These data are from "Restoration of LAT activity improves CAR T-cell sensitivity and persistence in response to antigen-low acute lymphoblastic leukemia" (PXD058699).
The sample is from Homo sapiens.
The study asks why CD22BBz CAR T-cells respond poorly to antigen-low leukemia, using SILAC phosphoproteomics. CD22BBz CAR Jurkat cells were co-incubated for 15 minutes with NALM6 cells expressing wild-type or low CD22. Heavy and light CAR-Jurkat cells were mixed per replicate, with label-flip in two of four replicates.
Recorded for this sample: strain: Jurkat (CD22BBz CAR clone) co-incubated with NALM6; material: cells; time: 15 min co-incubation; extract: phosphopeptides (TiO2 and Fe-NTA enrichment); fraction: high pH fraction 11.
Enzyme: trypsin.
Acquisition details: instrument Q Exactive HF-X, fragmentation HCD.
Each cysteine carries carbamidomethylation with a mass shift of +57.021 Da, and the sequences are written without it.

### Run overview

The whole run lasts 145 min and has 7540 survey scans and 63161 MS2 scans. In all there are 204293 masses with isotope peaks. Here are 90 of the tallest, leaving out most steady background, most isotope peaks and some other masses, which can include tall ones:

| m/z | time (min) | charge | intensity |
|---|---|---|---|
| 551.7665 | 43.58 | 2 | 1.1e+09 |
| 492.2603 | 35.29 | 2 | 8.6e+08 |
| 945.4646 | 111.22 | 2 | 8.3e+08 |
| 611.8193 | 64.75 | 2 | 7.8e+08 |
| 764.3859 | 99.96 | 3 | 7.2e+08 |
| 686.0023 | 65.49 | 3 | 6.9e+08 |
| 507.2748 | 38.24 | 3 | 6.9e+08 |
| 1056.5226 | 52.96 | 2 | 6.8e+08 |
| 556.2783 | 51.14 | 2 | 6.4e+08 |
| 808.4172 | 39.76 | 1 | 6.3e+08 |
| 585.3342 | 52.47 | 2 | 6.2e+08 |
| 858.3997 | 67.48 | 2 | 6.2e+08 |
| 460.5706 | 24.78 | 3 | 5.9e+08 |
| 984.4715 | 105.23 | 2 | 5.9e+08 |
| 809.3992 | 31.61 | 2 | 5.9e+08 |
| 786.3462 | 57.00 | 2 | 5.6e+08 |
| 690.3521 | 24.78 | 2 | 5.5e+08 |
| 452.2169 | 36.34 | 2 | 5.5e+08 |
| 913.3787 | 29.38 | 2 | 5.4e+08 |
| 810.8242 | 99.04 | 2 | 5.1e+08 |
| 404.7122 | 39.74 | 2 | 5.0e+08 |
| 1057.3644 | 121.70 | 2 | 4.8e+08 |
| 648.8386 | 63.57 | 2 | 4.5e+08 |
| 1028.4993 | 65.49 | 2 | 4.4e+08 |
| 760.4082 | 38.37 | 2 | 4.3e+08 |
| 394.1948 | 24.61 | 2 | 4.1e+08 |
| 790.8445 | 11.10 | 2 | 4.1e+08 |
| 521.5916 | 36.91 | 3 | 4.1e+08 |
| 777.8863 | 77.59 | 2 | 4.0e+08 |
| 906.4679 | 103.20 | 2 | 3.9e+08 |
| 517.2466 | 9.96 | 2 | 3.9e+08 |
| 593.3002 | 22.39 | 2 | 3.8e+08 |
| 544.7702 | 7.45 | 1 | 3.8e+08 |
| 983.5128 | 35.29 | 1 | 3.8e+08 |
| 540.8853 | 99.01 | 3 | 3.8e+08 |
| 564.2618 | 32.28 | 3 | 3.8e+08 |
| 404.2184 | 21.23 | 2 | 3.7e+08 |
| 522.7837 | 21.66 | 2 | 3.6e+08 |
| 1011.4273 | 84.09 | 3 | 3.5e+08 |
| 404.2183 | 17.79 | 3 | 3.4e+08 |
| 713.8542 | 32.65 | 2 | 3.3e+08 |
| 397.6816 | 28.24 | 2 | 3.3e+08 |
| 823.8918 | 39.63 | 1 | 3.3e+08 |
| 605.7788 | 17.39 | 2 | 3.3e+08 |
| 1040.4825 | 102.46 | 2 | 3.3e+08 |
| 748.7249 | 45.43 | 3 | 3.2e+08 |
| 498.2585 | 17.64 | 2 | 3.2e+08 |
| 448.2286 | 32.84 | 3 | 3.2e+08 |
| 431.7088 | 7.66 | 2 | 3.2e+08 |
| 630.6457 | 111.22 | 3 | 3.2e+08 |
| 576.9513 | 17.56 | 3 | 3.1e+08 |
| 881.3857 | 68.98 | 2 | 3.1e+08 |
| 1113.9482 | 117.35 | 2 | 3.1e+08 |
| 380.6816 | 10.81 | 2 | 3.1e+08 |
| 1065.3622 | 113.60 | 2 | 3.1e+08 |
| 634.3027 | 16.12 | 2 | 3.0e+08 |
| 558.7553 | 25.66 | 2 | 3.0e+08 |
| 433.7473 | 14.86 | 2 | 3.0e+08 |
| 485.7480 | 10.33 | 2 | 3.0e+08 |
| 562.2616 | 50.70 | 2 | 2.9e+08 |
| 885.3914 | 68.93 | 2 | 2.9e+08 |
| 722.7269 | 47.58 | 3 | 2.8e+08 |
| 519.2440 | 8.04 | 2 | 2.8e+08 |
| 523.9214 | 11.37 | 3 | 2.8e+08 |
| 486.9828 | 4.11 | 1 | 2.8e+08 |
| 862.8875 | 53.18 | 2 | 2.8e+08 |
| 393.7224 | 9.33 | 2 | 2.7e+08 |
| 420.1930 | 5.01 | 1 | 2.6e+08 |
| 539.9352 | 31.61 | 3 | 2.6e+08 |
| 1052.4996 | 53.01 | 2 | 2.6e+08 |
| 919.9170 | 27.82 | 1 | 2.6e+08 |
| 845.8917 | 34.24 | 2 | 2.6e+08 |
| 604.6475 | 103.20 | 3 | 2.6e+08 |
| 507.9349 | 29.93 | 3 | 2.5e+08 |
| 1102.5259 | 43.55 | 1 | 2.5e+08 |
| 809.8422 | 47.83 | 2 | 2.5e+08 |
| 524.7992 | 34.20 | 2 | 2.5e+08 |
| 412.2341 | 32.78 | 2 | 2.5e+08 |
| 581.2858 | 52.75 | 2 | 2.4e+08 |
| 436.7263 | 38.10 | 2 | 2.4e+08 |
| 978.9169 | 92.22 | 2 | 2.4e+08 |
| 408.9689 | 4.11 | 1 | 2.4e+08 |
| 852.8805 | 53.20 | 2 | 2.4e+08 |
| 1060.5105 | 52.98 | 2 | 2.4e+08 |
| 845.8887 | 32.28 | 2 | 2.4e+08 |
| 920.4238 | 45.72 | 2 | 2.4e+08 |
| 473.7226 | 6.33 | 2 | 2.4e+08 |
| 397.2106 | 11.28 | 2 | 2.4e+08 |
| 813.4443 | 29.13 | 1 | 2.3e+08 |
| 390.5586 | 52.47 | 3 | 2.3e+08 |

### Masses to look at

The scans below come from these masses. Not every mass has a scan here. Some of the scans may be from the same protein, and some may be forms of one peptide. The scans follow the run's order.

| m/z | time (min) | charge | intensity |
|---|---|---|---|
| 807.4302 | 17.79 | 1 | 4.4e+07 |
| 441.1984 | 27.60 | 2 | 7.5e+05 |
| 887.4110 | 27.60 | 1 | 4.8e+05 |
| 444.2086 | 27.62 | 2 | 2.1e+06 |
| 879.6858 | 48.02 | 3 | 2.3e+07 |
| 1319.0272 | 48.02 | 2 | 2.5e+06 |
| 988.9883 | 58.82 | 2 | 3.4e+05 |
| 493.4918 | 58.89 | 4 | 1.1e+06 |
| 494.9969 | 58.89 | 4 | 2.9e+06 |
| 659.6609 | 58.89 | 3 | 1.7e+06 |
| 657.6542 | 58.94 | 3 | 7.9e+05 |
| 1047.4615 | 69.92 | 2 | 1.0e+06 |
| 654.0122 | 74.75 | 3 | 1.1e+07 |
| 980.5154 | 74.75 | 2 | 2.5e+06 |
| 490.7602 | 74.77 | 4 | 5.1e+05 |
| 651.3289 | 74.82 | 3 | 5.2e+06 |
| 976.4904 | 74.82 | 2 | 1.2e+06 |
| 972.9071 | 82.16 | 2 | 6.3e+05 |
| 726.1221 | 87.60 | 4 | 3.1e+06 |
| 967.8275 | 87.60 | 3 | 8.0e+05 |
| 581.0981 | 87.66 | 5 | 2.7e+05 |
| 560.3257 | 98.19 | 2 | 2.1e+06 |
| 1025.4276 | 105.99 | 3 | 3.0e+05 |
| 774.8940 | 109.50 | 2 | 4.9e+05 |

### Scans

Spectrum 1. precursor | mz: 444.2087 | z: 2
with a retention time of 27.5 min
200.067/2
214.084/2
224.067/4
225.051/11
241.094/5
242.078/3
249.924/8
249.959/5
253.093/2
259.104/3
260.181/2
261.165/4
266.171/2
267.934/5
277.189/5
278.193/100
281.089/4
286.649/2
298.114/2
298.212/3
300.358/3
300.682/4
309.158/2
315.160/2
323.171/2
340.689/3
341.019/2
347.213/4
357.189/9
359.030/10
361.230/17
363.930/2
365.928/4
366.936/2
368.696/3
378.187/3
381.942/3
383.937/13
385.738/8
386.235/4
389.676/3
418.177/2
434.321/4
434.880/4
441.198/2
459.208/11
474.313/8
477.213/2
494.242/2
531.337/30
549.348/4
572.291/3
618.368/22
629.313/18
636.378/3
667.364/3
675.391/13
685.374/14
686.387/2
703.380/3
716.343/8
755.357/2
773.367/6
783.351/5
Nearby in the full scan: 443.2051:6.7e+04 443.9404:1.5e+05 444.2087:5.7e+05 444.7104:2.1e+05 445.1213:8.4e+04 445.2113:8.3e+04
Interpretation: NGSGLT(+79.97)PR(+6.02), 99%
Protein: Retinoblastoma-like protein 1 (RBL1, P28749)
Annotated peaks:
200.067/2 = ?
214.084/2 = ?
224.067/4 = ?
225.051/11 = ?
241.094/5 = b3-H2O
242.078/3 = b3-NH3
249.924/8 = ?
249.959/5 = ?
253.093/2 = ?
259.104/3 = b3
260.181/2 = y2-H2O
261.165/4 = y2-NH3
266.171/2 = y5-H3PO4^2
267.934/5 = ?
277.189/5 = ?
278.193/100 = y2
281.089/4 = ?
286.649/2 = y4^2
298.114/2 = b4-H2O
298.212/3 = ?
300.358/3 = ?
300.682/4 = ?
309.158/2 = ?
315.160/2 = y5^2
323.171/2 = ?
340.689/3 = ?
341.019/2 = ?
347.213/4 = ?
357.189/9 = ?
359.030/10 = ?
361.230/17 = y3-H3PO4
363.930/2 = ?
365.928/4 = ?
366.936/2 = ?
368.696/3 = ?
378.187/3 = ?
381.942/3 = ?
383.937/13 = ?
385.738/8 = ?
386.235/4 = ?
389.676/3 = ?
418.177/2 = ?
434.321/4 = ?
434.880/4 = ?
441.198/2 = y3-H2O
459.208/11 = y3
474.313/8 = y4-H3PO4
477.213/2 = ?
494.242/2 = ?
531.337/30 = y5-H3PO4
549.348/4 = ?
572.291/3 = y4
618.368/22 = y6-H3PO4
629.313/18 = y5
636.378/3 = ?
667.364/3 = ?
675.391/13 = y7-H3PO4
685.374/14 = ?
686.387/2 = ?
703.380/3 = ?
716.343/8 = y6
755.357/2 = y7-H2O
773.367/6 = y7
783.351/5 = ?

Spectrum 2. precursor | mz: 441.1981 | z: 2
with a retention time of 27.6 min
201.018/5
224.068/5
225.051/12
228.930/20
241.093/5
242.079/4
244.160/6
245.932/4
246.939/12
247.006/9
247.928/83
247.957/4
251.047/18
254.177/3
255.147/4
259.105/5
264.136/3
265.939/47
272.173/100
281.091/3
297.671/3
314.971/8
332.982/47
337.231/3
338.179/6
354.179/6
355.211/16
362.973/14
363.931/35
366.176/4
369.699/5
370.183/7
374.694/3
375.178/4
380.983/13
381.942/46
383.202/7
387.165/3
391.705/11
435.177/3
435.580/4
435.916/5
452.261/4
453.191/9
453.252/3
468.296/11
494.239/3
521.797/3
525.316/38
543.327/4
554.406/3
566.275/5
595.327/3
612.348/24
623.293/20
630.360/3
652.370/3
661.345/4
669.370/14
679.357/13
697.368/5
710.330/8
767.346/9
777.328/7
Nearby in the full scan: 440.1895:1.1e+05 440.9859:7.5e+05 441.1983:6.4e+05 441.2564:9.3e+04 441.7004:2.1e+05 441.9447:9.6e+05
Relative to scan 1, this peptide measures about 6.02 Da lighter. Shared peaks include scan 1's b3. Shifted by that mass: that scan's y2 to 272.173, y3 to 453.191, y4 to 566.275, y5 to 623.293, y6 to 710.330.
Interpretation: NGSGLT(+79.97)PR, 99%
Protein: Retinoblastoma-like protein 1 (RBL1, P28749)
Annotated peaks:
201.018/5 = ?
224.068/5 = ?
225.051/12 = ?
228.930/20 = ?
241.093/5 = b3-H2O
242.079/4 = b3-NH3
244.160/6 = ?
245.932/4 = ?
246.939/12 = ?
247.006/9 = ?
247.928/83 = ?
247.957/4 = ?
251.047/18 = ?
254.177/3 = ?
255.147/4 = y2-NH3
259.105/5 = b3
264.136/3 = ?
265.939/47 = ?
272.173/100 = y2
281.091/3 = ?
297.671/3 = ?
314.971/8 = ?
332.982/47 = ?
337.231/3 = ?
338.179/6 = ?
354.179/6 = ?
355.211/16 = y3-H3PO4
362.973/14 = ?
363.931/35 = ?
366.176/4 = ?
369.699/5 = ?
370.183/7 = ?
374.694/3 = ?
375.178/4 = y7-H2O^2
380.983/13 = ?
381.942/46 = ?
383.202/7 = ?
387.165/3 = ?
391.705/11 = ?
435.177/3 = y3-H2O
435.580/4 = ?
435.916/5 = ?
452.261/4 = ?
453.191/9 = y3
453.252/3 = ?
468.296/11 = y4-H3PO4
494.239/3 = ?
521.797/3 = ?
525.316/38 = y5-H3PO4
543.327/4 = ?
554.406/3 = ?
566.275/5 = y4
595.327/3 = ?
612.348/24 = y6-H3PO4
623.293/20 = y5
630.360/3 = ?
652.370/3 = ?
661.345/4 = ?
669.370/14 = y7-H3PO4
679.357/13 = ?
697.368/5 = ?
710.330/8 = y6
767.346/9 = y7
777.328/7 = ?

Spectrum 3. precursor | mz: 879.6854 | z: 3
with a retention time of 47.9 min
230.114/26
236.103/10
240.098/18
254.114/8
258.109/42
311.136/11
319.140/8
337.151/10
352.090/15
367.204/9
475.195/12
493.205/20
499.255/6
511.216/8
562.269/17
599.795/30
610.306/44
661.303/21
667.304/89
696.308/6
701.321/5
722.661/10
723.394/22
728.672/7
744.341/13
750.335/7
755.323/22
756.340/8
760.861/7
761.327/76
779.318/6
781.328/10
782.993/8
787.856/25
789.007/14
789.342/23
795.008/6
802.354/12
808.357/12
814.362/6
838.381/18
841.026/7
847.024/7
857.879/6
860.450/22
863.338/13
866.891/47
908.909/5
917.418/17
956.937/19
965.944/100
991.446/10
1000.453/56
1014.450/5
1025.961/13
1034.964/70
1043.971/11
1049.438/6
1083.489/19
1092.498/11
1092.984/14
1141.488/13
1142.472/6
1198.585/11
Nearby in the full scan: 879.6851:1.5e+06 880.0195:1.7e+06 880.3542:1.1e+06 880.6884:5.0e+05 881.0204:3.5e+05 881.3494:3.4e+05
Interpretation: S(+79.97)STPSS(+79.97)PTGTSSSDSGGHHIGWGER(+6.02), 40%; or SST(+79.97)PSS(+79.97)PTGTSSSDSGGHHIGWGER(+6.02), 30%; or SS(+79.97)TPSS(+79.97)PTGTSSSDSGGHHIGWGER(+6.02), 25%
The peaks do not settle the modification site.
Protein: Phosphorylase b kinase regulatory subunit alpha, liver isoform (PHKA2, P46019)
Annotated peaks, assuming the first:
230.114/26 = ?
236.103/10 = ?
240.098/18 = ?
254.114/8 = ?
258.109/42 = b3-H3PO4
311.136/11 = ?
319.140/8 = ?
337.151/10 = ?
352.090/15 = internal PSS(+79.97)
367.204/9 = y3
475.195/12 = ?
493.205/20 = ?
499.255/6 = y8^2
511.216/8 = ?
562.269/17 = ?
599.795/30 = y11^2
610.306/44 = y5
661.303/21 = ?
667.304/89 = ?
696.308/6 = ?
701.321/5 = ?
722.661/10 = ?
723.394/22 = y6
728.672/7 = ?
744.341/13 = y14^2
750.335/7 = ?
755.323/22 = ?
756.340/8 = ?
760.861/7 = ?
761.327/76 = y22^3
779.318/6 = ?
781.328/10 = ?
782.993/8 = ?
787.856/25 = y15^2
789.007/14 = ?
789.342/23 = ?
795.008/6 = y23^3
802.354/12 = ?
808.357/12 = ?
814.362/6 = ?
838.381/18 = y16^2
841.026/7 = ?
847.024/7 = p-H3PO4^3
857.879/6 = y17-H2O^2
860.450/22 = y7
863.338/13 = ?
866.891/47 = y17^2
908.909/5 = y18-NH3^2
917.418/17 = y18^2
956.937/19 = y19-H2O^2
965.944/100 = y19^2
991.446/10 = ?
1000.453/56 = y20-H3PO4^2
1014.450/5 = ?
1025.961/13 = ?
1034.964/70 = ?
1043.971/11 = y21-H3PO4^2
1049.438/6 = y20^2
1083.489/19 = ?
1092.498/11 = y22-H3PO4^2
1092.984/14 = ?
1141.488/13 = y22^2
1142.472/6 = ?
1198.585/11 = y11

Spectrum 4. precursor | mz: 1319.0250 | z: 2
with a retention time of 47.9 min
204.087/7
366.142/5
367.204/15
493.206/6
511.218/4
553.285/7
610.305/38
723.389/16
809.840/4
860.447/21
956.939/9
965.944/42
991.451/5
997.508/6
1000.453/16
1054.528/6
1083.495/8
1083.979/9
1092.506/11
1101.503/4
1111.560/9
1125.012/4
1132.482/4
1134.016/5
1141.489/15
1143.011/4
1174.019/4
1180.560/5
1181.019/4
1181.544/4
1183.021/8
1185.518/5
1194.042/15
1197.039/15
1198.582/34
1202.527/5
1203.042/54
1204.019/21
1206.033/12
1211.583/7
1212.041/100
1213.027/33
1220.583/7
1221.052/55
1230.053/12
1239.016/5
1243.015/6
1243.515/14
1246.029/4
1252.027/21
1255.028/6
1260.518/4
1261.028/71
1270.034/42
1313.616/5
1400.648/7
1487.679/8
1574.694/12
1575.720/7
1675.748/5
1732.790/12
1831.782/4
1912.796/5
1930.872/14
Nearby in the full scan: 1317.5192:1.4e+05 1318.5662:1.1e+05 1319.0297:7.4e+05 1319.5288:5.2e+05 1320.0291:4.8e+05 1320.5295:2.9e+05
Interpretation: SST(+79.97)PSS(+79.97)PTGTSSSDSGGHHIGWGER(+6.02), 40%; or SS(+79.97)TPSS(+79.97)PTGTSSSDSGGHHIGWGER(+6.02), 30%; or S(+79.97)STPSS(+79.97)PTGTSSSDSGGHHIGWGER(+6.02), 20%; or SSTPS(+79.97)S(+79.97)PTGTSSSDSGGHHIGWGER(+6.02), 5%
The peaks do not settle the modification site.
Protein: Phosphorylase b kinase regulatory subunit alpha, liver isoform (PHKA2, P46019)
Annotated peaks, assuming the first:
204.087/7 = ?
366.142/5 = ?
367.204/15 = y3
493.206/6 = ?
511.218/4 = ?
553.285/7 = y4
610.305/38 = y5
723.389/16 = y6
809.840/4 = ?
860.447/21 = y7
956.939/9 = y19-H2O^2
965.944/42 = y19^2
991.451/5 = ?
997.508/6 = y8
1000.453/16 = y20-H3PO4^2
1054.528/6 = y9
1083.495/8 = ?
1083.979/9 = ?
1092.506/11 = y22-H3PO4^2
1101.503/4 = ?
1111.560/9 = y10
1125.012/4 = ?
1132.482/4 = y22-H2O^2
1134.016/5 = ?
1141.489/15 = y22^2
1143.011/4 = ?
1174.019/4 = ?
1180.560/5 = y11-H2O
1181.019/4 = ?
1181.544/4 = y11-NH3
1183.021/8 = y23-H3PO4^2
1185.518/5 = ?
1194.042/15 = ?
1197.039/15 = ?
1198.582/34 = y11
1202.527/5 = ?
1203.042/54 = ?
1204.019/21 = ?
1206.033/12 = ?
1211.583/7 = ?
1212.041/100 = ?
1213.027/33 = ?
1220.583/7 = ?
1221.052/55 = ?
1230.053/12 = ?
1239.016/5 = ?
1243.015/6 = ?
1243.515/14 = ?
1246.029/4 = ?
1252.027/21 = ?
1255.028/6 = ?
1260.518/4 = ?
1261.028/71 = ?
1270.034/42 = p-H3PO4^2
1313.616/5 = y12
1400.648/7 = y13
1487.679/8 = y14
1574.694/12 = y15
1575.720/7 = ?
1675.748/5 = y16
1732.790/12 = y17
1831.782/4 = ?
1912.796/5 = ?
1930.872/14 = y19

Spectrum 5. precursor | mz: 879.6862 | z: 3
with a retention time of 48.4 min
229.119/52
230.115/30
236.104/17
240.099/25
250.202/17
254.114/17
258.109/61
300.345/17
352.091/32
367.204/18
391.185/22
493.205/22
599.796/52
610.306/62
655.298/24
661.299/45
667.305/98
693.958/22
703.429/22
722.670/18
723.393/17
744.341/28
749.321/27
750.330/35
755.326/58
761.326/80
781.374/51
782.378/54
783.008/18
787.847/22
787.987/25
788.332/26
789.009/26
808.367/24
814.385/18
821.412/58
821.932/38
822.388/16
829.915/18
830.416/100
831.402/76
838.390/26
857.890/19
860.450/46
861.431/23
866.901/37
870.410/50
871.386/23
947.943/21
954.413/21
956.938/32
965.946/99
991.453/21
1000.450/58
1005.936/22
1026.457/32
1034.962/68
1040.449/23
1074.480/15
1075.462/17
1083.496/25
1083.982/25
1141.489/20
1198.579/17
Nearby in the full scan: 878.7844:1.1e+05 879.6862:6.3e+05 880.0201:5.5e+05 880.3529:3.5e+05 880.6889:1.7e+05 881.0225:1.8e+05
Interpretation: S(+79.97)STPSS(+79.97)PTGTSSSDSGGHHIGWGER(+6.02), 30%; or SST(+79.97)PSS(+79.97)PTGTSSSDSGGHHIGWGER(+6.02), 30%; or SS(+79.97)TPSS(+79.97)PTGTSSSDSGGHHIGWGER(+6.02), 20%; or anything else, 20%
The peaks do not settle the modification site.
Protein: Phosphorylase b kinase regulatory subunit alpha, liver isoform (PHKA2, P46019), if the peptide is right
Annotated peaks, assuming the first:
229.119/52 = ?
230.115/30 = ?
236.104/17 = ?
240.099/25 = ?
250.202/17 = ?
254.114/17 = ?
258.109/61 = b3-H3PO4
300.345/17 = ?
352.091/32 = internal PSS(+79.97)
367.204/18 = y3
391.185/22 = ?
493.205/22 = ?
599.796/52 = y11^2
610.306/62 = y5
655.298/24 = ?
661.299/45 = ?
667.305/98 = ?
693.958/22 = ?
703.429/22 = ?
722.670/18 = ?
723.393/17 = y6
744.341/28 = y14^2
749.321/27 = ?
750.330/35 = ?
755.326/58 = ?
761.326/80 = y22^3
781.374/51 = ?
782.378/54 = ?
783.008/18 = ?
787.847/22 = y15^2
787.987/25 = ?
788.332/26 = ?
789.009/26 = ?
808.367/24 = ?
814.385/18 = ?
821.412/58 = ?
821.932/38 = ?
822.388/16 = ?
829.915/18 = ?
830.416/100 = ?
831.402/76 = ?
838.390/26 = y16^2
857.890/19 = y17-H2O^2
860.450/46 = y7
861.431/23 = ?
866.901/37 = y17^2
870.410/50 = ?
871.386/23 = ?
947.943/21 = ?
954.413/21 = ?
956.938/32 = y19-H2O^2
965.946/99 = y19^2
991.453/21 = ?
1000.450/58 = y20-H3PO4^2
1005.936/22 = ?
1026.457/32 = ?
1034.962/68 = ?
1040.449/23 = y20-H2O^2
1074.480/15 = ?
1075.462/17 = ?
1083.496/25 = ?
1083.982/25 = ?
1141.489/20 = y22^2
1198.579/17 = y11

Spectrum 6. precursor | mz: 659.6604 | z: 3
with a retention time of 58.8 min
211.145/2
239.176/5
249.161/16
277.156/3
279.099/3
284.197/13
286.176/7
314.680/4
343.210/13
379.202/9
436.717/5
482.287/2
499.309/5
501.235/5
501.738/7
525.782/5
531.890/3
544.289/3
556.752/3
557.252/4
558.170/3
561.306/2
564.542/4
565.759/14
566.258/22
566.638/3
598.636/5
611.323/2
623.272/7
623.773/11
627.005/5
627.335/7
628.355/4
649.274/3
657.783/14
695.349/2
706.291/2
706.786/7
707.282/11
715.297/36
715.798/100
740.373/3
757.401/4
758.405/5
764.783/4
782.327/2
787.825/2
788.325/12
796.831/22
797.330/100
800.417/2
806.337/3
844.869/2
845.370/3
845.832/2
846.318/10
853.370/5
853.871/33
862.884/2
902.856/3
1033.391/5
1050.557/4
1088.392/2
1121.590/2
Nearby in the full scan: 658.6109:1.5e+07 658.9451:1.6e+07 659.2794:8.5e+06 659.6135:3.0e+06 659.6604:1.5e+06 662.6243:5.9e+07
Interpretation: LS(+79.97)PPLHMAPGAGEHHLAR(+6.02), 45%; or anything else, 55%
Protein: RNA-binding protein MEX3B (MEX3B, Q6ZN04), if the peptide is right
Annotated peaks:
211.145/2 = ?
239.176/5 = ?
249.161/16 = ?
277.156/3 = ?
279.099/3 = ?
284.197/13 = ?
286.176/7 = ?
314.680/4 = ?
343.210/13 = ?
379.202/9 = ?
436.717/5 = ?
482.287/2 = ?
499.309/5 = ?
501.235/5 = ?
501.738/7 = ?
525.782/5 = y10^2
531.890/3 = ?
544.289/3 = ?
556.752/3 = ?
557.252/4 = ?
558.170/3 = ?
561.306/2 = y11^2
564.542/4 = ?
565.759/14 = ?
566.258/22 = ?
566.638/3 = ?
598.636/5 = ?
611.323/2 = ?
623.272/7 = ?
623.773/11 = ?
627.005/5 = p-H3PO4^3
627.335/7 = p-H3PO4^3 isotope
628.355/4 = ?
649.274/3 = ?
657.783/14 = ?
695.349/2 = y13^2
706.291/2 = ?
706.786/7 = ?
707.282/11 = ?
715.297/36 = ?
715.798/100 = ?
740.373/3 = ?
757.401/4 = ?
758.405/5 = b7-H3PO4
764.783/4 = ?
782.327/2 = ?
787.825/2 = ?
788.325/12 = ?
796.831/22 = ?
797.330/100 = ?
800.417/2 = y15^2
806.337/3 = ?
844.869/2 = ?
845.370/3 = ?
845.832/2 = ?
846.318/10 = ?
853.370/5 = ?
853.871/33 = ?
862.884/2 = ?
902.856/3 = ?
1033.391/5 = ?
1050.557/4 = y10
1088.392/2 = ?
1121.590/2 = y11

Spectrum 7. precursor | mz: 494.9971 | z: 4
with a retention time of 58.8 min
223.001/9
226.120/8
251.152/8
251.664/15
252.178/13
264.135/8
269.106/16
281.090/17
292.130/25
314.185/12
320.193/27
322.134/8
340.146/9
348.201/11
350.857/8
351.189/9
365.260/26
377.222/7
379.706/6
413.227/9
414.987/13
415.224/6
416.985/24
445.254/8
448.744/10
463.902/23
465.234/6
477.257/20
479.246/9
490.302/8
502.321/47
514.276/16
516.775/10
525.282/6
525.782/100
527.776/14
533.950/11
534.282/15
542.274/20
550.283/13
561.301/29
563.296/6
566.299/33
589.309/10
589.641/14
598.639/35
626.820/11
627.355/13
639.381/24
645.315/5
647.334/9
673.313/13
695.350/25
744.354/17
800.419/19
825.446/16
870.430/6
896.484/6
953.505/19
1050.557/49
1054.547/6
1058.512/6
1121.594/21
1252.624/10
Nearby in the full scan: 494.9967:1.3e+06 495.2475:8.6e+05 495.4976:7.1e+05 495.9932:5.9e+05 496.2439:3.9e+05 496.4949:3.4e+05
Interpretation: LS(+79.97)PPLHMAPGAGEHHLAR(+6.02), 99%
Protein: RNA-binding protein MEX3B (MEX3B, Q6ZN04)
Annotated peaks:
223.001/9 = ?
226.120/8 = internal APG
251.152/8 = internal LH
251.664/15 = y4^2
252.178/13 = y2
264.135/8 = ?
269.106/16 = internal HM
281.090/17 = b2
292.130/25 = ?
314.185/12 = b6-H3PO4^2
320.193/27 = y5^2
322.134/8 = ?
340.146/9 = internal HMA
348.201/11 = ?
350.857/8 = y10^3
351.189/9 = y10^3 isotope
365.260/26 = y3
377.222/7 = b4-H3PO4
379.706/6 = b7-H3PO4^2
413.227/9 = y7^2
414.987/13 = ?
415.224/6 = b8-H3PO4^2
416.985/24 = ?
445.254/8 = internal PPLH
448.744/10 = y8^2
463.902/23 = y13^3
465.234/6 = ?
477.257/20 = y9^2
479.246/9 = internal PLHM
490.302/8 = b5-H3PO4
502.321/47 = y4
514.276/16 = ?
516.775/10 = y10-H2O^2
525.282/6 = ?
525.782/100 = y10^2
527.776/14 = b11-H3PO4^2
533.950/11 = y15^3
534.282/15 = y15^3 isotope
542.274/20 = ?
550.283/13 = internal PLHMA
561.301/29 = y11^2
563.296/6 = ?
566.299/33 = y16^3
589.309/10 = ?
589.641/14 = ?
598.639/35 = ?
626.820/11 = y12^2
627.355/13 = ?
639.381/24 = y5
645.315/5 = ?
647.334/9 = internal PPLHMA
673.313/13 = ?
695.350/25 = y13^2
744.354/17 = ?
800.419/19 = y15^2
825.446/16 = y7
870.430/6 = ?
896.484/6 = y8
953.505/19 = y9
1050.557/49 = y10
1054.547/6 = b11-H3PO4
1058.512/6 = ?
1121.594/21 = y11
1252.624/10 = y12

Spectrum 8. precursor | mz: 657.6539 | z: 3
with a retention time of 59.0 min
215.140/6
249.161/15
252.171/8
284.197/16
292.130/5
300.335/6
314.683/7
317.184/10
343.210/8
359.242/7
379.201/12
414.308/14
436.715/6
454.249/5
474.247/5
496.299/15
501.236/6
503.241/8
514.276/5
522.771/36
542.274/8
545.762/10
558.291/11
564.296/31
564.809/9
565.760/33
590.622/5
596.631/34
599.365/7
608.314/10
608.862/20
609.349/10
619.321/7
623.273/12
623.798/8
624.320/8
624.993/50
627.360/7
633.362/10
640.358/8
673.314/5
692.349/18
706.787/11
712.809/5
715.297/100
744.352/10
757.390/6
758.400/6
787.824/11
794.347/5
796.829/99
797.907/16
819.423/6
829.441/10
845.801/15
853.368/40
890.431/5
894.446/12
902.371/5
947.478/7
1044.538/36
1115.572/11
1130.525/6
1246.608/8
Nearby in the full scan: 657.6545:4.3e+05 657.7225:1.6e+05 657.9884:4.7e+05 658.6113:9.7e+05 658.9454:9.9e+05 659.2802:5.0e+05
Relative to scan 7, this peptide measures about 6.02 Da lighter. Shifted by that mass, divided by the ion's charge: scan 7's y3 to 359.242, y4 to 496.299, y5 to 633.362, y5^2 to 317.184, y7 to 819.423.
Interpretation: LS(+79.97)PPLHMAPGAGEHHLAR, 99%
Protein: RNA-binding protein MEX3B (MEX3B, Q6ZN04)
Annotated peaks:
215.140/6 = ?
249.161/15 = ?
252.171/8 = ?
284.197/16 = ?
292.130/5 = ?
300.335/6 = ?
314.683/7 = ?
317.184/10 = y5^2
343.210/8 = ?
359.242/7 = y3
379.201/12 = ?
414.308/14 = ?
436.715/6 = ?
454.249/5 = ?
474.247/5 = y9^2
496.299/15 = y4
501.236/6 = ?
503.241/8 = ?
514.276/5 = ?
522.771/36 = y10^2
542.274/8 = ?
545.762/10 = ?
558.291/11 = y11^2
564.296/31 = y16^3
564.809/9 = ?
565.760/33 = ?
590.622/5 = ?
596.631/34 = ?
599.365/7 = ?
608.314/10 = ?
608.862/20 = ?
609.349/10 = ?
619.321/7 = ?
623.273/12 = ?
623.798/8 = ?
624.320/8 = ?
624.993/50 = p-H3PO4^3
627.360/7 = b6-H3PO4
633.362/10 = y5
640.358/8 = ?
673.314/5 = ?
692.349/18 = y13^2
706.787/11 = ?
712.809/5 = ?
715.297/100 = ?
744.352/10 = ?
757.390/6 = ?
758.400/6 = b7-H3PO4
787.824/11 = ?
794.347/5 = ?
796.829/99 = ?
797.907/16 = ?
819.423/6 = y7
829.441/10 = b8-H3PO4
845.801/15 = ?
853.368/40 = ?
890.431/5 = ?
894.446/12 = ?
902.371/5 = ?
947.478/7 = y9
1044.538/36 = y10
1115.572/11 = y11
1130.525/6 = ?
1246.608/8 = y12

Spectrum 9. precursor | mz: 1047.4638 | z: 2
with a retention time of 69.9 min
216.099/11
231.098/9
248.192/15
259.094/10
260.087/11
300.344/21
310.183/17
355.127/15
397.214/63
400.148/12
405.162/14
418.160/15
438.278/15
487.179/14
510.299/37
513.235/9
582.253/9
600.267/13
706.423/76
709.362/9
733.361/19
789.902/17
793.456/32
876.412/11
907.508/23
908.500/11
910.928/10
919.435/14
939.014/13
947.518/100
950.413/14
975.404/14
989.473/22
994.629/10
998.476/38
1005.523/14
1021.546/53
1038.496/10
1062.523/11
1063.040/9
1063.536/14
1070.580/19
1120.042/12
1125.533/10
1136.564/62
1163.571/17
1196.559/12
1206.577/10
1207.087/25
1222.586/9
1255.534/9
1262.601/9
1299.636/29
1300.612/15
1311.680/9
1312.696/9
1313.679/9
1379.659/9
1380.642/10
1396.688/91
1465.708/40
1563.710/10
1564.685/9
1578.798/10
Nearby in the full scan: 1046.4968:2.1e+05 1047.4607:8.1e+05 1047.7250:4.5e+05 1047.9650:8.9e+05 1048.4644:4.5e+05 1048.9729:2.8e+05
Interpretation: ASSGDIS(+79.97)PYDNNSPVLSER(+6.02), 99%
Protein: Rho GTPase-activating protein 6 (ARHGAP6, O43182)
Annotated peaks:
216.099/11 = ?
231.098/9 = ?
248.192/15 = ?
259.094/10 = ?
260.087/11 = internal SGD
300.344/21 = ?
310.183/17 = y2
355.127/15 = ?
397.214/63 = y3
400.148/12 = b5-H2O
405.162/14 = ?
418.160/15 = b5
438.278/15 = ?
487.179/14 = ?
510.299/37 = y4
513.235/9 = b6-H2O
582.253/9 = ?
600.267/13 = b7-H3PO4
706.423/76 = y6
709.362/9 = ?
733.361/19 = y13-H3PO4^2
789.902/17 = y14-H3PO4^2
793.456/32 = y7
876.412/11 = ?
907.508/23 = ?
908.500/11 = ?
910.928/10 = ?
919.435/14 = y17-H3PO4^2
939.014/13 = ?
947.518/100 = ?
950.413/14 = ?
975.404/14 = b10-H3PO4
989.473/22 = ?
994.629/10 = ?
998.476/38 = p-H3PO4^2
1005.523/14 = ?
1021.546/53 = y9
1038.496/10 = ?
1062.523/11 = ?
1063.040/9 = ?
1063.536/14 = ?
1070.580/19 = ?
1120.042/12 = ?
1125.533/10 = ?
1136.564/62 = y10
1163.571/17 = ?
1196.559/12 = ?
1206.577/10 = ?
1207.087/25 = ?
1222.586/9 = ?
1255.534/9 = ?
1262.601/9 = ?
1299.636/29 = y11
1300.612/15 = ?
1311.680/9 = ?
1312.696/9 = ?
1313.679/9 = ?
1379.659/9 = y12-NH3
1380.642/10 = ?
1396.688/91 = y12
1465.708/40 = y13-H3PO4
1563.710/10 = ?
1564.685/9 = ?
1578.798/10 = y14-H3PO4

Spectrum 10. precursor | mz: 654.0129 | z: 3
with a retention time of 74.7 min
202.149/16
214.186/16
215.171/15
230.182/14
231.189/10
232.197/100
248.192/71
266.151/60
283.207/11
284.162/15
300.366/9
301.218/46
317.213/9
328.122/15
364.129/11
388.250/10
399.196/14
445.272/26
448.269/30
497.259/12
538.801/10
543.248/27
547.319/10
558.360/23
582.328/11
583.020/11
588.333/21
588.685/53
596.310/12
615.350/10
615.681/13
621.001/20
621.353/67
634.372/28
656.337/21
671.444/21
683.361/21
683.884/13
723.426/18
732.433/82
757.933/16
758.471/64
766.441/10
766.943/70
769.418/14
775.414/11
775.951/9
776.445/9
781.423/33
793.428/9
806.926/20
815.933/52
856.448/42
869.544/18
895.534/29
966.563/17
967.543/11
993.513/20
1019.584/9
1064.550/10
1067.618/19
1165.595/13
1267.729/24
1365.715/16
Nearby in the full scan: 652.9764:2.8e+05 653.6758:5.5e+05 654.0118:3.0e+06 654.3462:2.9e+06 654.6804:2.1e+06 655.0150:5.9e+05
Interpretation: VK(+4.03)S(+79.97)PVSLTAHSLIGAS(+79.97)PK(+4.03), 99%
Protein: Retinoblastoma-like protein 1 (RBL1, P28749)
Annotated peaks:
202.149/16 = ?
214.186/16 = b2-H2O
215.171/15 = b2-NH3
230.182/14 = y2-H2O
231.189/10 = ?
232.197/100 = b2
248.192/71 = y2
266.151/60 = internal PVS-H2O
283.207/11 = ?
284.162/15 = internal PVS
300.366/9 = ?
301.218/46 = b3-H3PO4
317.213/9 = y3-H3PO4
328.122/15 = ?
364.129/11 = internal S(+79.97)PV
388.250/10 = y4-H3PO4
399.196/14 = b3
445.272/26 = y5-H3PO4
448.269/30 = y9-H3PO4^2
497.259/12 = y9^2
538.801/10 = ?
543.248/27 = y5
547.319/10 = b11-H3PO4^2
558.360/23 = y6-H3PO4
582.328/11 = ?
583.020/11 = ?
588.333/21 = ?
588.685/53 = ?
596.310/12 = b11^2
615.350/10 = ?
615.681/13 = ?
621.001/20 = ?
621.353/67 = p-H3PO4^3
634.372/28 = y13-H3PO4^2
656.337/21 = y6
671.444/21 = y7-H3PO4
683.361/21 = y13^2
683.884/13 = ?
723.426/18 = ?
732.433/82 = y15-H3PO4^2
757.933/16 = ?
758.471/64 = y8-H3PO4
766.441/10 = ?
766.943/70 = ?
769.418/14 = y7
775.414/11 = ?
775.951/9 = ?
776.445/9 = ?
781.423/33 = y15^2
793.428/9 = ?
806.926/20 = ?
815.933/52 = y16-H3PO4^2
856.448/42 = y8
869.544/18 = b9-H3PO4
895.534/29 = y9-H3PO4
966.563/17 = y10-H3PO4
967.543/11 = ?
993.513/20 = y9
1019.584/9 = ?
1064.550/10 = y10
1067.618/19 = y11-H3PO4
1165.595/13 = y11
1267.729/24 = y13-H3PO4
1365.715/16 = y13

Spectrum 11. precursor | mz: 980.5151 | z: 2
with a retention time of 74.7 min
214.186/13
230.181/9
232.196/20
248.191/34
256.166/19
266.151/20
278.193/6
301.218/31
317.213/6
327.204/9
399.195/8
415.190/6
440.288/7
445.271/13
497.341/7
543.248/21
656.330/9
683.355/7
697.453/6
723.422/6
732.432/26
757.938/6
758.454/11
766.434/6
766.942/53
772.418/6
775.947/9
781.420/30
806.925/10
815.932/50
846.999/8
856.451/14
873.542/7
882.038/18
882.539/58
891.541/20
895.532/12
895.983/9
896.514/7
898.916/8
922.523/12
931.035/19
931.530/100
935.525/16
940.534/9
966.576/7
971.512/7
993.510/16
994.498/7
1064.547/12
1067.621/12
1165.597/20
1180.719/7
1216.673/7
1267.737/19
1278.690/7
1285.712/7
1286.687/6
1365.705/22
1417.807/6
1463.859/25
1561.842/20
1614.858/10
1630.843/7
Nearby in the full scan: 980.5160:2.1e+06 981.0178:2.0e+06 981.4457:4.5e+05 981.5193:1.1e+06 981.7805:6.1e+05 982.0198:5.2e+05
Same neutral mass as scan 10, in a different charge state and at about the same time. Shared peaks include that scan's y6, y8, y9, y10, y11, y13, y13^2 and y15^2.
Interpretation: VK(+4.03)S(+79.97)PVSLTAHSLIGAS(+79.97)PK(+4.03), 99%
Protein: Retinoblastoma-like protein 1 (RBL1, P28749)
Annotated peaks:
214.186/13 = b2-H2O
230.181/9 = y2-H2O
232.196/20 = b2
248.191/34 = y2
256.166/19 = ?
266.151/20 = ?
278.193/6 = ?
301.218/31 = b3-H3PO4
317.213/6 = y3-H3PO4
327.204/9 = ?
399.195/8 = b3
415.190/6 = y3
440.288/7 = ?
445.271/13 = y5-H3PO4
497.341/7 = b5-H3PO4
543.248/21 = y5
656.330/9 = y6
683.355/7 = y13^2
697.453/6 = b7-H3PO4
723.422/6 = ?
732.432/26 = y15-H3PO4^2
757.938/6 = ?
758.454/11 = ?
766.434/6 = ?
766.942/53 = ?
772.418/6 = y15-H2O^2
775.947/9 = ?
781.420/30 = y15^2
806.925/10 = ?
815.932/50 = y16-H3PO4^2
846.999/8 = ?
856.451/14 = y8
873.542/7 = ?
882.038/18 = ?
882.539/58 = ?
891.541/20 = ?
895.532/12 = y9-H3PO4
895.983/9 = ?
896.514/7 = ?
898.916/8 = ?
922.523/12 = ?
931.035/19 = ?
931.530/100 = p-H3PO4^2
935.525/16 = ?
940.534/9 = ?
966.576/7 = y10-H3PO4
971.512/7 = p-H2O^2
993.510/16 = y9
994.498/7 = ?
1064.547/12 = y10
1067.621/12 = y11-H3PO4
1165.597/20 = y11
1180.719/7 = ?
1216.673/7 = ?
1267.737/19 = y13-H3PO4
1278.690/7 = y12
1285.712/7 = ?
1286.687/6 = b12-H2O
1365.705/22 = y13
1417.807/6 = ?
1463.859/25 = y15-H3PO4
1561.842/20 = y15
1614.858/10 = b16-H3PO4
1630.843/7 = y16-H3PO4

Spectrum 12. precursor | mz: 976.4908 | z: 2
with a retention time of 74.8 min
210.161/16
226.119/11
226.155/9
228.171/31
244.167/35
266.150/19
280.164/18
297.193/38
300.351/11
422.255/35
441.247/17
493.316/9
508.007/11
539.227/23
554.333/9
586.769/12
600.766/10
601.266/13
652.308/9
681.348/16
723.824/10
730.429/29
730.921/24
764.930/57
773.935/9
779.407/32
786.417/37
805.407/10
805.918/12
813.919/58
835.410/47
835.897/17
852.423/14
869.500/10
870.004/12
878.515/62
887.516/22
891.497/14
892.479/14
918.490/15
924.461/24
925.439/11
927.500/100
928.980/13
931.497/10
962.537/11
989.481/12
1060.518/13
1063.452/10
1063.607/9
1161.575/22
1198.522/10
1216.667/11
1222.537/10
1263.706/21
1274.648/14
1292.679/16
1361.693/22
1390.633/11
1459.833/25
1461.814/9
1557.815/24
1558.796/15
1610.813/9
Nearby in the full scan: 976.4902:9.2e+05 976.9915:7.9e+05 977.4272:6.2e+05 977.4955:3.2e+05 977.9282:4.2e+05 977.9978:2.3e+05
Interpretation: VKS(+79.97)PVSLTAHSLIGAS(+79.97)PK, 99%
Protein: Retinoblastoma-like protein 1 (RBL1, P28749)
Annotated peaks:
210.161/16 = b2-H2O
226.119/11 = ?
226.155/9 = y2-H2O
228.171/31 = b2
244.167/35 = y2
266.150/19 = ?
280.164/18 = ?
297.193/38 = b3-H3PO4
300.351/11 = ?
422.255/35 = ?
441.247/17 = y5-H3PO4
493.316/9 = b5-H3PO4
508.007/11 = ?
539.227/23 = y5
554.333/9 = y6-H3PO4
586.769/12 = ?
600.766/10 = ?
601.266/13 = ?
652.308/9 = y6
681.348/16 = y13^2
723.824/10 = ?
730.429/29 = y15-H3PO4^2
730.921/24 = ?
764.930/57 = ?
773.935/9 = ?
779.407/32 = y15^2
786.417/37 = ?
805.407/10 = ?
805.918/12 = b16-H3PO4^2
813.919/58 = y16-H3PO4^2
835.410/47 = y8-NH3
835.897/17 = ?
852.423/14 = y8
869.500/10 = ?
870.004/12 = ?
878.515/62 = ?
887.516/22 = ?
891.497/14 = y9-H3PO4
892.479/14 = ?
918.490/15 = ?
924.461/24 = ?
925.439/11 = ?
927.500/100 = p-H3PO4^2
928.980/13 = ?
931.497/10 = ?
962.537/11 = y10-H3PO4
989.481/12 = y9
1060.518/13 = y10
1063.452/10 = ?
1063.607/9 = y11-H3PO4
1161.575/22 = y11
1198.522/10 = ?
1216.667/11 = ?
1222.537/10 = ?
1263.706/21 = y13-H3PO4
1274.648/14 = y12
1292.679/16 = ?
1361.693/22 = y13
1390.633/11 = ?
1459.833/25 = y15-H3PO4
1461.814/9 = ?
1557.815/24 = y15
1558.796/15 = ?
1610.813/9 = b16-H3PO4

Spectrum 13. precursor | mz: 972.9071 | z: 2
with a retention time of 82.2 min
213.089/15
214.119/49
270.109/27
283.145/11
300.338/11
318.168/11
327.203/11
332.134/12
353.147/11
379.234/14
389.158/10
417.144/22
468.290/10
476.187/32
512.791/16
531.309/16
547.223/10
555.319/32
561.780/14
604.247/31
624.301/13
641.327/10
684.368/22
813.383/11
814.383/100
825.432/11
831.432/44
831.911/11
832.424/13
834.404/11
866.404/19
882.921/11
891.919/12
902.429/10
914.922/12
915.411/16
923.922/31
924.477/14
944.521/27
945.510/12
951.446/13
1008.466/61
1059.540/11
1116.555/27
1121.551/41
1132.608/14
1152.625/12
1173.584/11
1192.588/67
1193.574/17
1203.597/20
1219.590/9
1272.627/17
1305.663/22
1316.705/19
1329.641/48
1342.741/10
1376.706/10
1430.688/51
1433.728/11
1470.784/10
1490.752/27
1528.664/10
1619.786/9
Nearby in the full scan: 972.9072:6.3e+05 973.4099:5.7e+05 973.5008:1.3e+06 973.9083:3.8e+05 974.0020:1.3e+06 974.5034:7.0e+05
Interpretation: DPGM(+15.99)TGS(+79.97)SGDIFESSSLR(+6.02), 98%
Protein: Rho GTPase-activating protein 6 (ARHGAP6, O43182)
Annotated peaks:
213.089/15 = b2
214.119/49 = ?
270.109/27 = b3
283.145/11 = ?
300.338/11 = ?
318.168/11 = ?
327.203/11 = ?
332.134/12 = ?
353.147/11 = b4-CH4SO
379.234/14 = ?
389.158/10 = ?
417.144/22 = b4
468.290/10 = y4
476.187/32 = ?
512.791/16 = ?
531.309/16 = ?
547.223/10 = ?
555.319/32 = y5
561.780/14 = ?
604.247/31 = ?
624.301/13 = ?
641.327/10 = ?
684.368/22 = y6
813.383/11 = ?
814.383/100 = ?
825.432/11 = ?
831.432/44 = y7
831.911/11 = ?
832.424/13 = ?
834.404/11 = ?
866.404/19 = y17-H3PO4^2
882.921/11 = ?
891.919/12 = ?
902.429/10 = ?
914.922/12 = ?
915.411/16 = ?
923.922/31 = p-H3PO4^2
924.477/14 = ?
944.521/27 = y8
945.510/12 = ?
951.446/13 = ?
1008.466/61 = ?
1059.540/11 = y9
1116.555/27 = y10
1121.551/41 = ?
1132.608/14 = ?
1152.625/12 = ?
1173.584/11 = ?
1192.588/67 = ?
1193.574/17 = ?
1203.597/20 = y11
1219.590/9 = ?
1272.627/17 = y12-H3PO4
1305.663/22 = ?
1316.705/19 = ?
1329.641/48 = y13-H3PO4
1342.741/10 = ?
1376.706/10 = ?
1430.688/51 = y14-H3PO4
1433.728/11 = ?
1470.784/10 = ?
1490.752/27 = ?
1528.664/10 = y14
1619.786/9 = ?

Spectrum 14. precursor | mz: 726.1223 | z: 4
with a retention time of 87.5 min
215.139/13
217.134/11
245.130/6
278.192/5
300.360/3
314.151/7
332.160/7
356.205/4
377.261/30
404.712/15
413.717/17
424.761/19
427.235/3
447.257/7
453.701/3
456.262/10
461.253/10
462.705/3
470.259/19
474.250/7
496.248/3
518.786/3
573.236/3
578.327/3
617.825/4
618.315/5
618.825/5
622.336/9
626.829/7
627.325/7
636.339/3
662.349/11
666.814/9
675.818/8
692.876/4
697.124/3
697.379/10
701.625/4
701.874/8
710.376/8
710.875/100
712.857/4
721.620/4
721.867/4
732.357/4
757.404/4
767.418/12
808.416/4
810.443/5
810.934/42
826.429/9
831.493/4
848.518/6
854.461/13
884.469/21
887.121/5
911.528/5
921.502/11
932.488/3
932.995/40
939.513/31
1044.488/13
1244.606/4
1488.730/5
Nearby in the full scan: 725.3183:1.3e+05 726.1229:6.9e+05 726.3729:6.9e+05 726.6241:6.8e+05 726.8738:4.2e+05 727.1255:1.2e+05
Interpretation: ELTNR(+6.02)HS(+79.97)LPFSLPSQMEPR(+6.02)PDVPR(+6.02), 85%; or ELT(+79.97)NR(+6.02)HSLPFSLPSQMEPR(+6.02)PDVPR(+6.02), 15%
The peaks do not settle the modification site.
Protein: E3 ubiquitin-protein ligase CBL (CBL, P22681)
Annotated peaks, assuming the first:
215.139/13 = a2
217.134/11 = internal PF-CO
245.130/6 = internal PF
278.192/5 = y2
300.360/3 = ?
314.151/7 = internal PFS-H2O
332.160/7 = internal PFS
356.205/4 = ?
377.261/30 = y3
404.712/15 = ?
413.717/17 = b7-H3PO4^2
424.761/19 = y7^2
427.235/3 = ?
447.257/7 = ?
453.701/3 = b7-H2O^2
456.262/10 = ?
461.253/10 = ?
462.705/3 = b7^2
470.259/19 = b8-H3PO4^2
474.250/7 = y12^3
496.248/3 = ?
518.786/3 = b9-H3PO4^2
573.236/3 = internal PSQME
578.327/3 = ?
617.825/4 = ?
618.315/5 = ?
618.825/5 = ?
622.336/9 = y16^3
626.829/7 = ?
627.325/7 = ?
636.339/3 = ?
662.349/11 = y11^2
666.814/9 = ?
675.818/8 = b11-H2O^2
692.876/4 = ?
697.124/3 = ?
697.379/10 = ?
701.625/4 = p-H3PO4^4
701.874/8 = y12-H2O^2
710.376/8 = ?
710.875/100 = y12^2
712.857/4 = ?
721.620/4 = p-H2O^4
721.867/4 = p-NH3^4
732.357/4 = b12-H2O^2
757.404/4 = b6
767.418/12 = y13^2
808.416/4 = ?
810.443/5 = ?
810.934/42 = y14^2
826.429/9 = b7-H3PO4
831.493/4 = y7-NH3
848.518/6 = y7
854.461/13 = ?
884.469/21 = y15^2
887.121/5 = y22^3
911.528/5 = ?
921.502/11 = ?
932.488/3 = ?
932.995/40 = y16^2
939.513/31 = b8-H3PO4
1044.488/13 = ?
1244.606/4 = ?
1488.730/5 = ?

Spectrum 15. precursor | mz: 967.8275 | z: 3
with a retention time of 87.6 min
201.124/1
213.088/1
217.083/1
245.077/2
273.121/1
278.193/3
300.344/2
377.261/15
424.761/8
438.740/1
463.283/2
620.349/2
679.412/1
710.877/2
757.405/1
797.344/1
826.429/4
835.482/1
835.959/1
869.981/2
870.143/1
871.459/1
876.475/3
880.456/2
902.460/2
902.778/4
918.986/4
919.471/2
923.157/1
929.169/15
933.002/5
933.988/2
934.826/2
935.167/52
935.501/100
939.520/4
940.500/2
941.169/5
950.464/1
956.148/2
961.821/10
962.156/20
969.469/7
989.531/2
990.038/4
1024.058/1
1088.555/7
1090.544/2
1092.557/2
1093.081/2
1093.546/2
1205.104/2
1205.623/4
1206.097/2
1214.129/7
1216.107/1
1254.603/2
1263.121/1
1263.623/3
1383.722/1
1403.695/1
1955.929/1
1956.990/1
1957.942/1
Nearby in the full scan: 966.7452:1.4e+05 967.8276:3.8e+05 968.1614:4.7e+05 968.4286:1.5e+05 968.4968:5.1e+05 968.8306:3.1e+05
The same neutral mass as scan 14, at another charge and at about the same time. Shared peaks include that scan's b6, y2, y3, y7^2, y12^2 and y16^2.
Interpretation: ELTNR(+6.02)HS(+79.97)LPFSLPSQMEPR(+6.02)PDVPR(+6.02), 85%; or anything else, 15%
Protein: E3 ubiquitin-protein ligase CBL (CBL, P22681)
Annotated peaks:
201.124/1 = internal SL
213.088/1 = internal PD
217.083/1 = ?
245.077/2 = ?
273.121/1 = ?
278.193/3 = y2
300.344/2 = ?
377.261/15 = y3
424.761/8 = y7^2
438.740/1 = ?
463.283/2 = ?
620.349/2 = b5
679.412/1 = ?
710.877/2 = y12^2
757.405/1 = b6
797.344/1 = ?
826.429/4 = b7-H3PO4
835.482/1 = ?
835.959/1 = ?
869.981/2 = ?
870.143/1 = ?
871.459/1 = ?
876.475/3 = ?
880.456/2 = ?
902.460/2 = ?
902.778/4 = ?
918.986/4 = ?
919.471/2 = ?
923.157/1 = ?
929.169/15 = ?
933.002/5 = y16^2
933.988/2 = ?
934.826/2 = ?
935.167/52 = p-H3PO4^3
935.501/100 = p-H3PO4^3 isotope
939.520/4 = b8-H3PO4
940.500/2 = ?
941.169/5 = ?
950.464/1 = ?
956.148/2 = ?
961.821/10 = p-H2O^3
962.156/20 = p-NH3^3
969.469/7 = ?
989.531/2 = y17^2
990.038/4 = y17^2 isotope
1024.058/1 = y18-H3PO4^2
1088.555/7 = ?
1090.544/2 = ?
1092.557/2 = ?
1093.081/2 = ?
1093.546/2 = ?
1205.104/2 = ?
1205.623/4 = ?
1206.097/2 = ?
1214.129/7 = b21-H3PO4^2
1216.107/1 = ?
1254.603/2 = b21-NH3^2
1263.121/1 = b21^2
1263.623/3 = b21^2 isotope
1383.722/1 = ?
1403.695/1 = ?
1955.929/1 = ?
1956.990/1 = ?
1957.942/1 = ?

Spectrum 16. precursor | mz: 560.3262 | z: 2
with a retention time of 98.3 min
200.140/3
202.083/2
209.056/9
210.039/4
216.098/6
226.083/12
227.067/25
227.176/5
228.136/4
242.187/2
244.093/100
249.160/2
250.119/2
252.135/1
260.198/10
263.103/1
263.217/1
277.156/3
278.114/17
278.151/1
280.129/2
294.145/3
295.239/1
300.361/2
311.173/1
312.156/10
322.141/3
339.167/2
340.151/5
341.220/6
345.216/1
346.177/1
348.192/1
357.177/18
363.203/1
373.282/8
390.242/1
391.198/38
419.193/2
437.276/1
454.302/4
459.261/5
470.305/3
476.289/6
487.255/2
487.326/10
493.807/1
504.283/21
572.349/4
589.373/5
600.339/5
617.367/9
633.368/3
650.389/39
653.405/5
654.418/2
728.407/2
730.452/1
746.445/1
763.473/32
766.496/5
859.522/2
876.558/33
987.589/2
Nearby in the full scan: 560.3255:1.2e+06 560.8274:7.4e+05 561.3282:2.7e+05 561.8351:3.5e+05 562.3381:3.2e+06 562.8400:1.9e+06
Interpretation: DQLIYNLLK, 95%
Protein: L-lactate dehydrogenase A chain (LDHA, P00338)
Annotated peaks:
200.140/3 = internal NL-CO
202.083/2 = ?
209.056/9 = ?
210.039/4 = ?
216.098/6 = a2
226.083/12 = b2-H2O
227.067/25 = b2-NH3
227.176/5 = internal LI
228.136/4 = internal NL
242.187/2 = y2-H2O
244.093/100 = b2
249.160/2 = internal IY-CO
250.119/2 = internal YN-CO
252.135/1 = ?
260.198/10 = y2
263.103/1 = ?
263.217/1 = ?
277.156/3 = internal IY
278.114/17 = internal YN
278.151/1 = ?
280.129/2 = ?
294.145/3 = ?
295.239/1 = ?
300.361/2 = ?
311.173/1 = ?
312.156/10 = ?
322.141/3 = ?
339.167/2 = b3-H2O
340.151/5 = b3-NH3
341.220/6 = internal NLL
345.216/1 = ?
346.177/1 = ?
348.192/1 = ?
357.177/18 = b3
363.203/1 = ?
373.282/8 = y3
390.242/1 = internal LIY
391.198/38 = internal IYN
419.193/2 = ?
437.276/1 = ?
454.302/4 = ?
459.261/5 = ?
470.305/3 = ?
476.289/6 = ?
487.255/2 = ?
487.326/10 = y4
493.807/1 = ?
504.283/21 = internal LIYN
572.349/4 = ?
589.373/5 = ?
600.339/5 = ?
617.367/9 = ?
633.368/3 = y5-NH3
650.389/39 = y5
653.405/5 = ?
654.418/2 = ?
728.407/2 = ?
730.452/1 = ?
746.445/1 = y6-NH3
763.473/32 = y6
766.496/5 = ?
859.522/2 = ?
876.558/33 = y7
987.589/2 = y8-NH3

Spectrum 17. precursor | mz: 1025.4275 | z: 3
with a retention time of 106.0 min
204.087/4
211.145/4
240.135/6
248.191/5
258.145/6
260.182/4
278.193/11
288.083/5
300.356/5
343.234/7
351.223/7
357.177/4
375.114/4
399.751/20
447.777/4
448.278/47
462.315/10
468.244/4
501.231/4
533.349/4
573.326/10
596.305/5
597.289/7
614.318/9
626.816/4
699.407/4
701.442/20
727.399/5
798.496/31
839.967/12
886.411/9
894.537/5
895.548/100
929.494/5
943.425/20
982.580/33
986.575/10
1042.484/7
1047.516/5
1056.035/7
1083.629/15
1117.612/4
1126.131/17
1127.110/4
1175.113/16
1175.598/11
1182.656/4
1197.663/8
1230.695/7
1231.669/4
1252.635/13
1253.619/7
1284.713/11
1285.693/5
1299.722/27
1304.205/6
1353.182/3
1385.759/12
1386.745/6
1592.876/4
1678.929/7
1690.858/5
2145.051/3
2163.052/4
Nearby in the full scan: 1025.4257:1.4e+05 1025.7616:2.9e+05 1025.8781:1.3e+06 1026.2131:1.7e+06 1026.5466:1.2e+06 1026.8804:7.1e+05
Interpretation: LGSTFS(+79.97)LDTSM(+15.99)SMNSS(+79.97)PLVGPECDHPK(+4.03), 10%; or LGSTFSLDTSM(+15.99)SMNS(+79.97)S(+79.97)PLVGPECDHPK(+4.03), 5%; or LGSTFSLDTSM(+15.99)S(+79.97)MNSS(+79.97)PLVGPECDHPK(+4.03), 5%; or LGSTFSLDTS(+79.97)M(+15.99)SMNSS(+79.97)PLVGPECDHPK(+4.03), 5%; or anything else, 75%
The peaks do not settle the modification site.
Protein: E3 ubiquitin-protein ligase CBL (CBL, P22681), if the peptide is right
Annotated peaks, assuming the first:
204.087/4 = ?
211.145/4 = ?
240.135/6 = b3-H2O
248.191/5 = y2
258.145/6 = b3
260.182/4 = ?
278.193/11 = ?
288.083/5 = ?
300.356/5 = ?
343.234/7 = ?
351.223/7 = ?
357.177/4 = ?
375.114/4 = ?
399.751/20 = ?
447.777/4 = ?
448.278/47 = ?
462.315/10 = ?
468.244/4 = ?
501.231/4 = ?
533.349/4 = ?
573.326/10 = ?
596.305/5 = ?
597.289/7 = ?
614.318/9 = ?
626.816/4 = y11^2
699.407/4 = ?
701.442/20 = ?
727.399/5 = ?
798.496/31 = ?
839.967/12 = ?
886.411/9 = y7
894.537/5 = ?
895.548/100 = ?
929.494/5 = ?
943.425/20 = y8
982.580/33 = ?
986.575/10 = ?
1042.484/7 = y9
1047.516/5 = ?
1056.035/7 = ?
1083.629/15 = ?
1117.612/4 = ?
1126.131/17 = ?
1127.110/4 = ?
1175.113/16 = ?
1175.598/11 = ?
1182.656/4 = ?
1197.663/8 = ?
1230.695/7 = ?
1231.669/4 = ?
1252.635/13 = y11
1253.619/7 = ?
1284.713/11 = ?
1285.693/5 = ?
1299.722/27 = ?
1304.205/6 = ?
1353.182/3 = ?
1385.759/12 = ?
1386.745/6 = ?
1592.876/4 = ?
1678.929/7 = ?
1690.858/5 = ?
2145.051/3 = ?
2163.052/4 = ?

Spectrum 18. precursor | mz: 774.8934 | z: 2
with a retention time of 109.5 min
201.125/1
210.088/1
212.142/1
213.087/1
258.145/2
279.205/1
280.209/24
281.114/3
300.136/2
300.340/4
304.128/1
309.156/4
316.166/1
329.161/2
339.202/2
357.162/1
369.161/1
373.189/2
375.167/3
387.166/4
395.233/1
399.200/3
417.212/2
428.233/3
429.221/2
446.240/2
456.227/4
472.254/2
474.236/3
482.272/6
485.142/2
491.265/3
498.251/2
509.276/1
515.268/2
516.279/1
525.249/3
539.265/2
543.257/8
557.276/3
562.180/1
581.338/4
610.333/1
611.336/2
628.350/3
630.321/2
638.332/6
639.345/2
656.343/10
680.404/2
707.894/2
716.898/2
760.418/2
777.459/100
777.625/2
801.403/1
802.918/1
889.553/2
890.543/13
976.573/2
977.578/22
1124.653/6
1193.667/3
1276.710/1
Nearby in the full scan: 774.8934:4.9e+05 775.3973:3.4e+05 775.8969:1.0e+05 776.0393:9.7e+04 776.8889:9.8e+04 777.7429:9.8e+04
Interpretation: VGTS(+79.97)FSIPVVSDVR(+6.02), 98%
Protein: Ribosomal RNA small subunit methyltransferase NEP1 (EMG1, Q92979)
Annotated peaks:
201.125/1 = internal SI
210.088/1 = ?
212.142/1 = ?
213.087/1 = ?
258.145/2 = b3
279.205/1 = ?
280.209/24 = y2
281.114/3 = ?
300.136/2 = ?
300.340/4 = ?
304.128/1 = ?
309.156/4 = ?
316.166/1 = ?
329.161/2 = ?
339.202/2 = ?
357.162/1 = ?
369.161/1 = ?
373.189/2 = ?
375.167/3 = ?
387.166/4 = ?
395.233/1 = y3
399.200/3 = ?
417.212/2 = ?
428.233/3 = ?
429.221/2 = ?
446.240/2 = ?
456.227/4 = ?
472.254/2 = ?
474.236/3 = b5-H3PO4
482.272/6 = y4
485.142/2 = ?
491.265/3 = ?
498.251/2 = ?
509.276/1 = ?
515.268/2 = ?
516.279/1 = ?
525.249/3 = ?
539.265/2 = ?
543.257/8 = ?
557.276/3 = ?
562.180/1 = ?
581.338/4 = y5
610.333/1 = ?
611.336/2 = ?
628.350/3 = ?
630.321/2 = ?
638.332/6 = ?
639.345/2 = ?
656.343/10 = ?
680.404/2 = y6
707.894/2 = ?
716.898/2 = ?
760.418/2 = ?
777.459/100 = y7
777.625/2 = ?
801.403/1 = ?
802.918/1 = ?
889.553/2 = ?
890.543/13 = y8
976.573/2 = ?
977.578/22 = y9
1124.653/6 = y10
1193.667/3 = y11-H3PO4
1276.710/1 = ?

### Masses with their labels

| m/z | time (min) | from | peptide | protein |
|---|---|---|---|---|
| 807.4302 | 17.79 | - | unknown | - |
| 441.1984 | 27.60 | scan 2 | NGSGLT(+79.97)PR | RBL1 |
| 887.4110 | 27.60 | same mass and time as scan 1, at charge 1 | NGSGLT(+79.97)PR(+6.02) | RBL1 |
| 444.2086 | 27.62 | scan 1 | NGSGLT(+79.97)PR(+6.02) | RBL1 |
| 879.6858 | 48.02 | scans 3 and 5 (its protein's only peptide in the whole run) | S(+79.97)STPSS(+79.97)PTGTSSSDSGGHHIGWGER(+6.02) (site uncertain) | PHKA2 (rests on one peptide) |
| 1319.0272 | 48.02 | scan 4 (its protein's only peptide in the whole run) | SST(+79.97)PSS(+79.97)PTGTSSSDSGGHHIGWGER(+6.02) (site uncertain) | PHKA2 (rests on one peptide) |
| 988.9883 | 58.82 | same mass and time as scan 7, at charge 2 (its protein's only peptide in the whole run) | LS(+79.97)PPLHMAPGAGEHHLAR(+6.02) | MEX3B (rests on one peptide) |
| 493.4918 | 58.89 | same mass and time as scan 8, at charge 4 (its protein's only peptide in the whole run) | LS(+79.97)PPLHMAPGAGEHHLAR | MEX3B (rests on one peptide) |
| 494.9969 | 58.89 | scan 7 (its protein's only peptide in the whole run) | LS(+79.97)PPLHMAPGAGEHHLAR(+6.02) | MEX3B (rests on one peptide) |
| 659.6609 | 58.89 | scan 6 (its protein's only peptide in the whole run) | LS(+79.97)PPLHMAPGAGEHHLAR(+6.02) (only a guess) | MEX3B, if the peptide is right (rests on one peptide) |
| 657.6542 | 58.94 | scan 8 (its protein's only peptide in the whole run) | LS(+79.97)PPLHMAPGAGEHHLAR | MEX3B (rests on one peptide) |
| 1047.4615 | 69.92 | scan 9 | ASSGDIS(+79.97)PYDNNSPVLSER(+6.02) | ARHGAP6 |
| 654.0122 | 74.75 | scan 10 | VK(+4.03)S(+79.97)PVSLTAHSLIGAS(+79.97)PK(+4.03) | RBL1 |
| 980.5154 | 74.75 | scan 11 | VK(+4.03)S(+79.97)PVSLTAHSLIGAS(+79.97)PK(+4.03) | RBL1 |
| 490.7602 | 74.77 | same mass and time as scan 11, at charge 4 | VK(+4.03)S(+79.97)PVSLTAHSLIGAS(+79.97)PK(+4.03) | RBL1 |
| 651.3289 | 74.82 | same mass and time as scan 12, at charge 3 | VKS(+79.97)PVSLTAHSLIGAS(+79.97)PK | RBL1 |
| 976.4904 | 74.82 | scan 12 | VKS(+79.97)PVSLTAHSLIGAS(+79.97)PK | RBL1 |
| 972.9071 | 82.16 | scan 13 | DPGM(+15.99)TGS(+79.97)SGDIFESSSLR(+6.02) | ARHGAP6 |
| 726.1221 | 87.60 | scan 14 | ELTNR(+6.02)HS(+79.97)LPFSLPSQMEPR(+6.02)PDVPR(+6.02) (site uncertain) | CBL |
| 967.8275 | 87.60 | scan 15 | ELTNR(+6.02)HS(+79.97)LPFSLPSQMEPR(+6.02)PDVPR(+6.02) | CBL |
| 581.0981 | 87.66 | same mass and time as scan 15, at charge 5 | ELTNR(+6.02)HS(+79.97)LPFSLPSQMEPR(+6.02)PDVPR(+6.02) | CBL |
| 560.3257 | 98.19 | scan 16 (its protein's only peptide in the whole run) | DQLIYNLLK | LDHA (rests on one peptide) |
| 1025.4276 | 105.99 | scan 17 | LGSTFS(+79.97)LDTSM(+15.99)SMNSS(+79.97)PLVGPECDHPK(+4.03) (only a guess) | CBL, if the peptide is right |
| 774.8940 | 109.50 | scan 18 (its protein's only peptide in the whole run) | VGTS(+79.97)FSIPVVSDVR(+6.02) | EMG1 (rests on one peptide) |

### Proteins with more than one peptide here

- Scans 1, 2, 10, 11 and 12: 2 peptides of Retinoblastoma-like protein 1 (RBL1, P28749). These scans cover residues 747-764 and 992-999 of its 1068 residues.
- Scans 9 and 13: 2 peptides of Rho GTPase-activating protein 6 (ARHGAP6, O43182). These scans cover residues 661-679 and 748-765 of its 974 residues.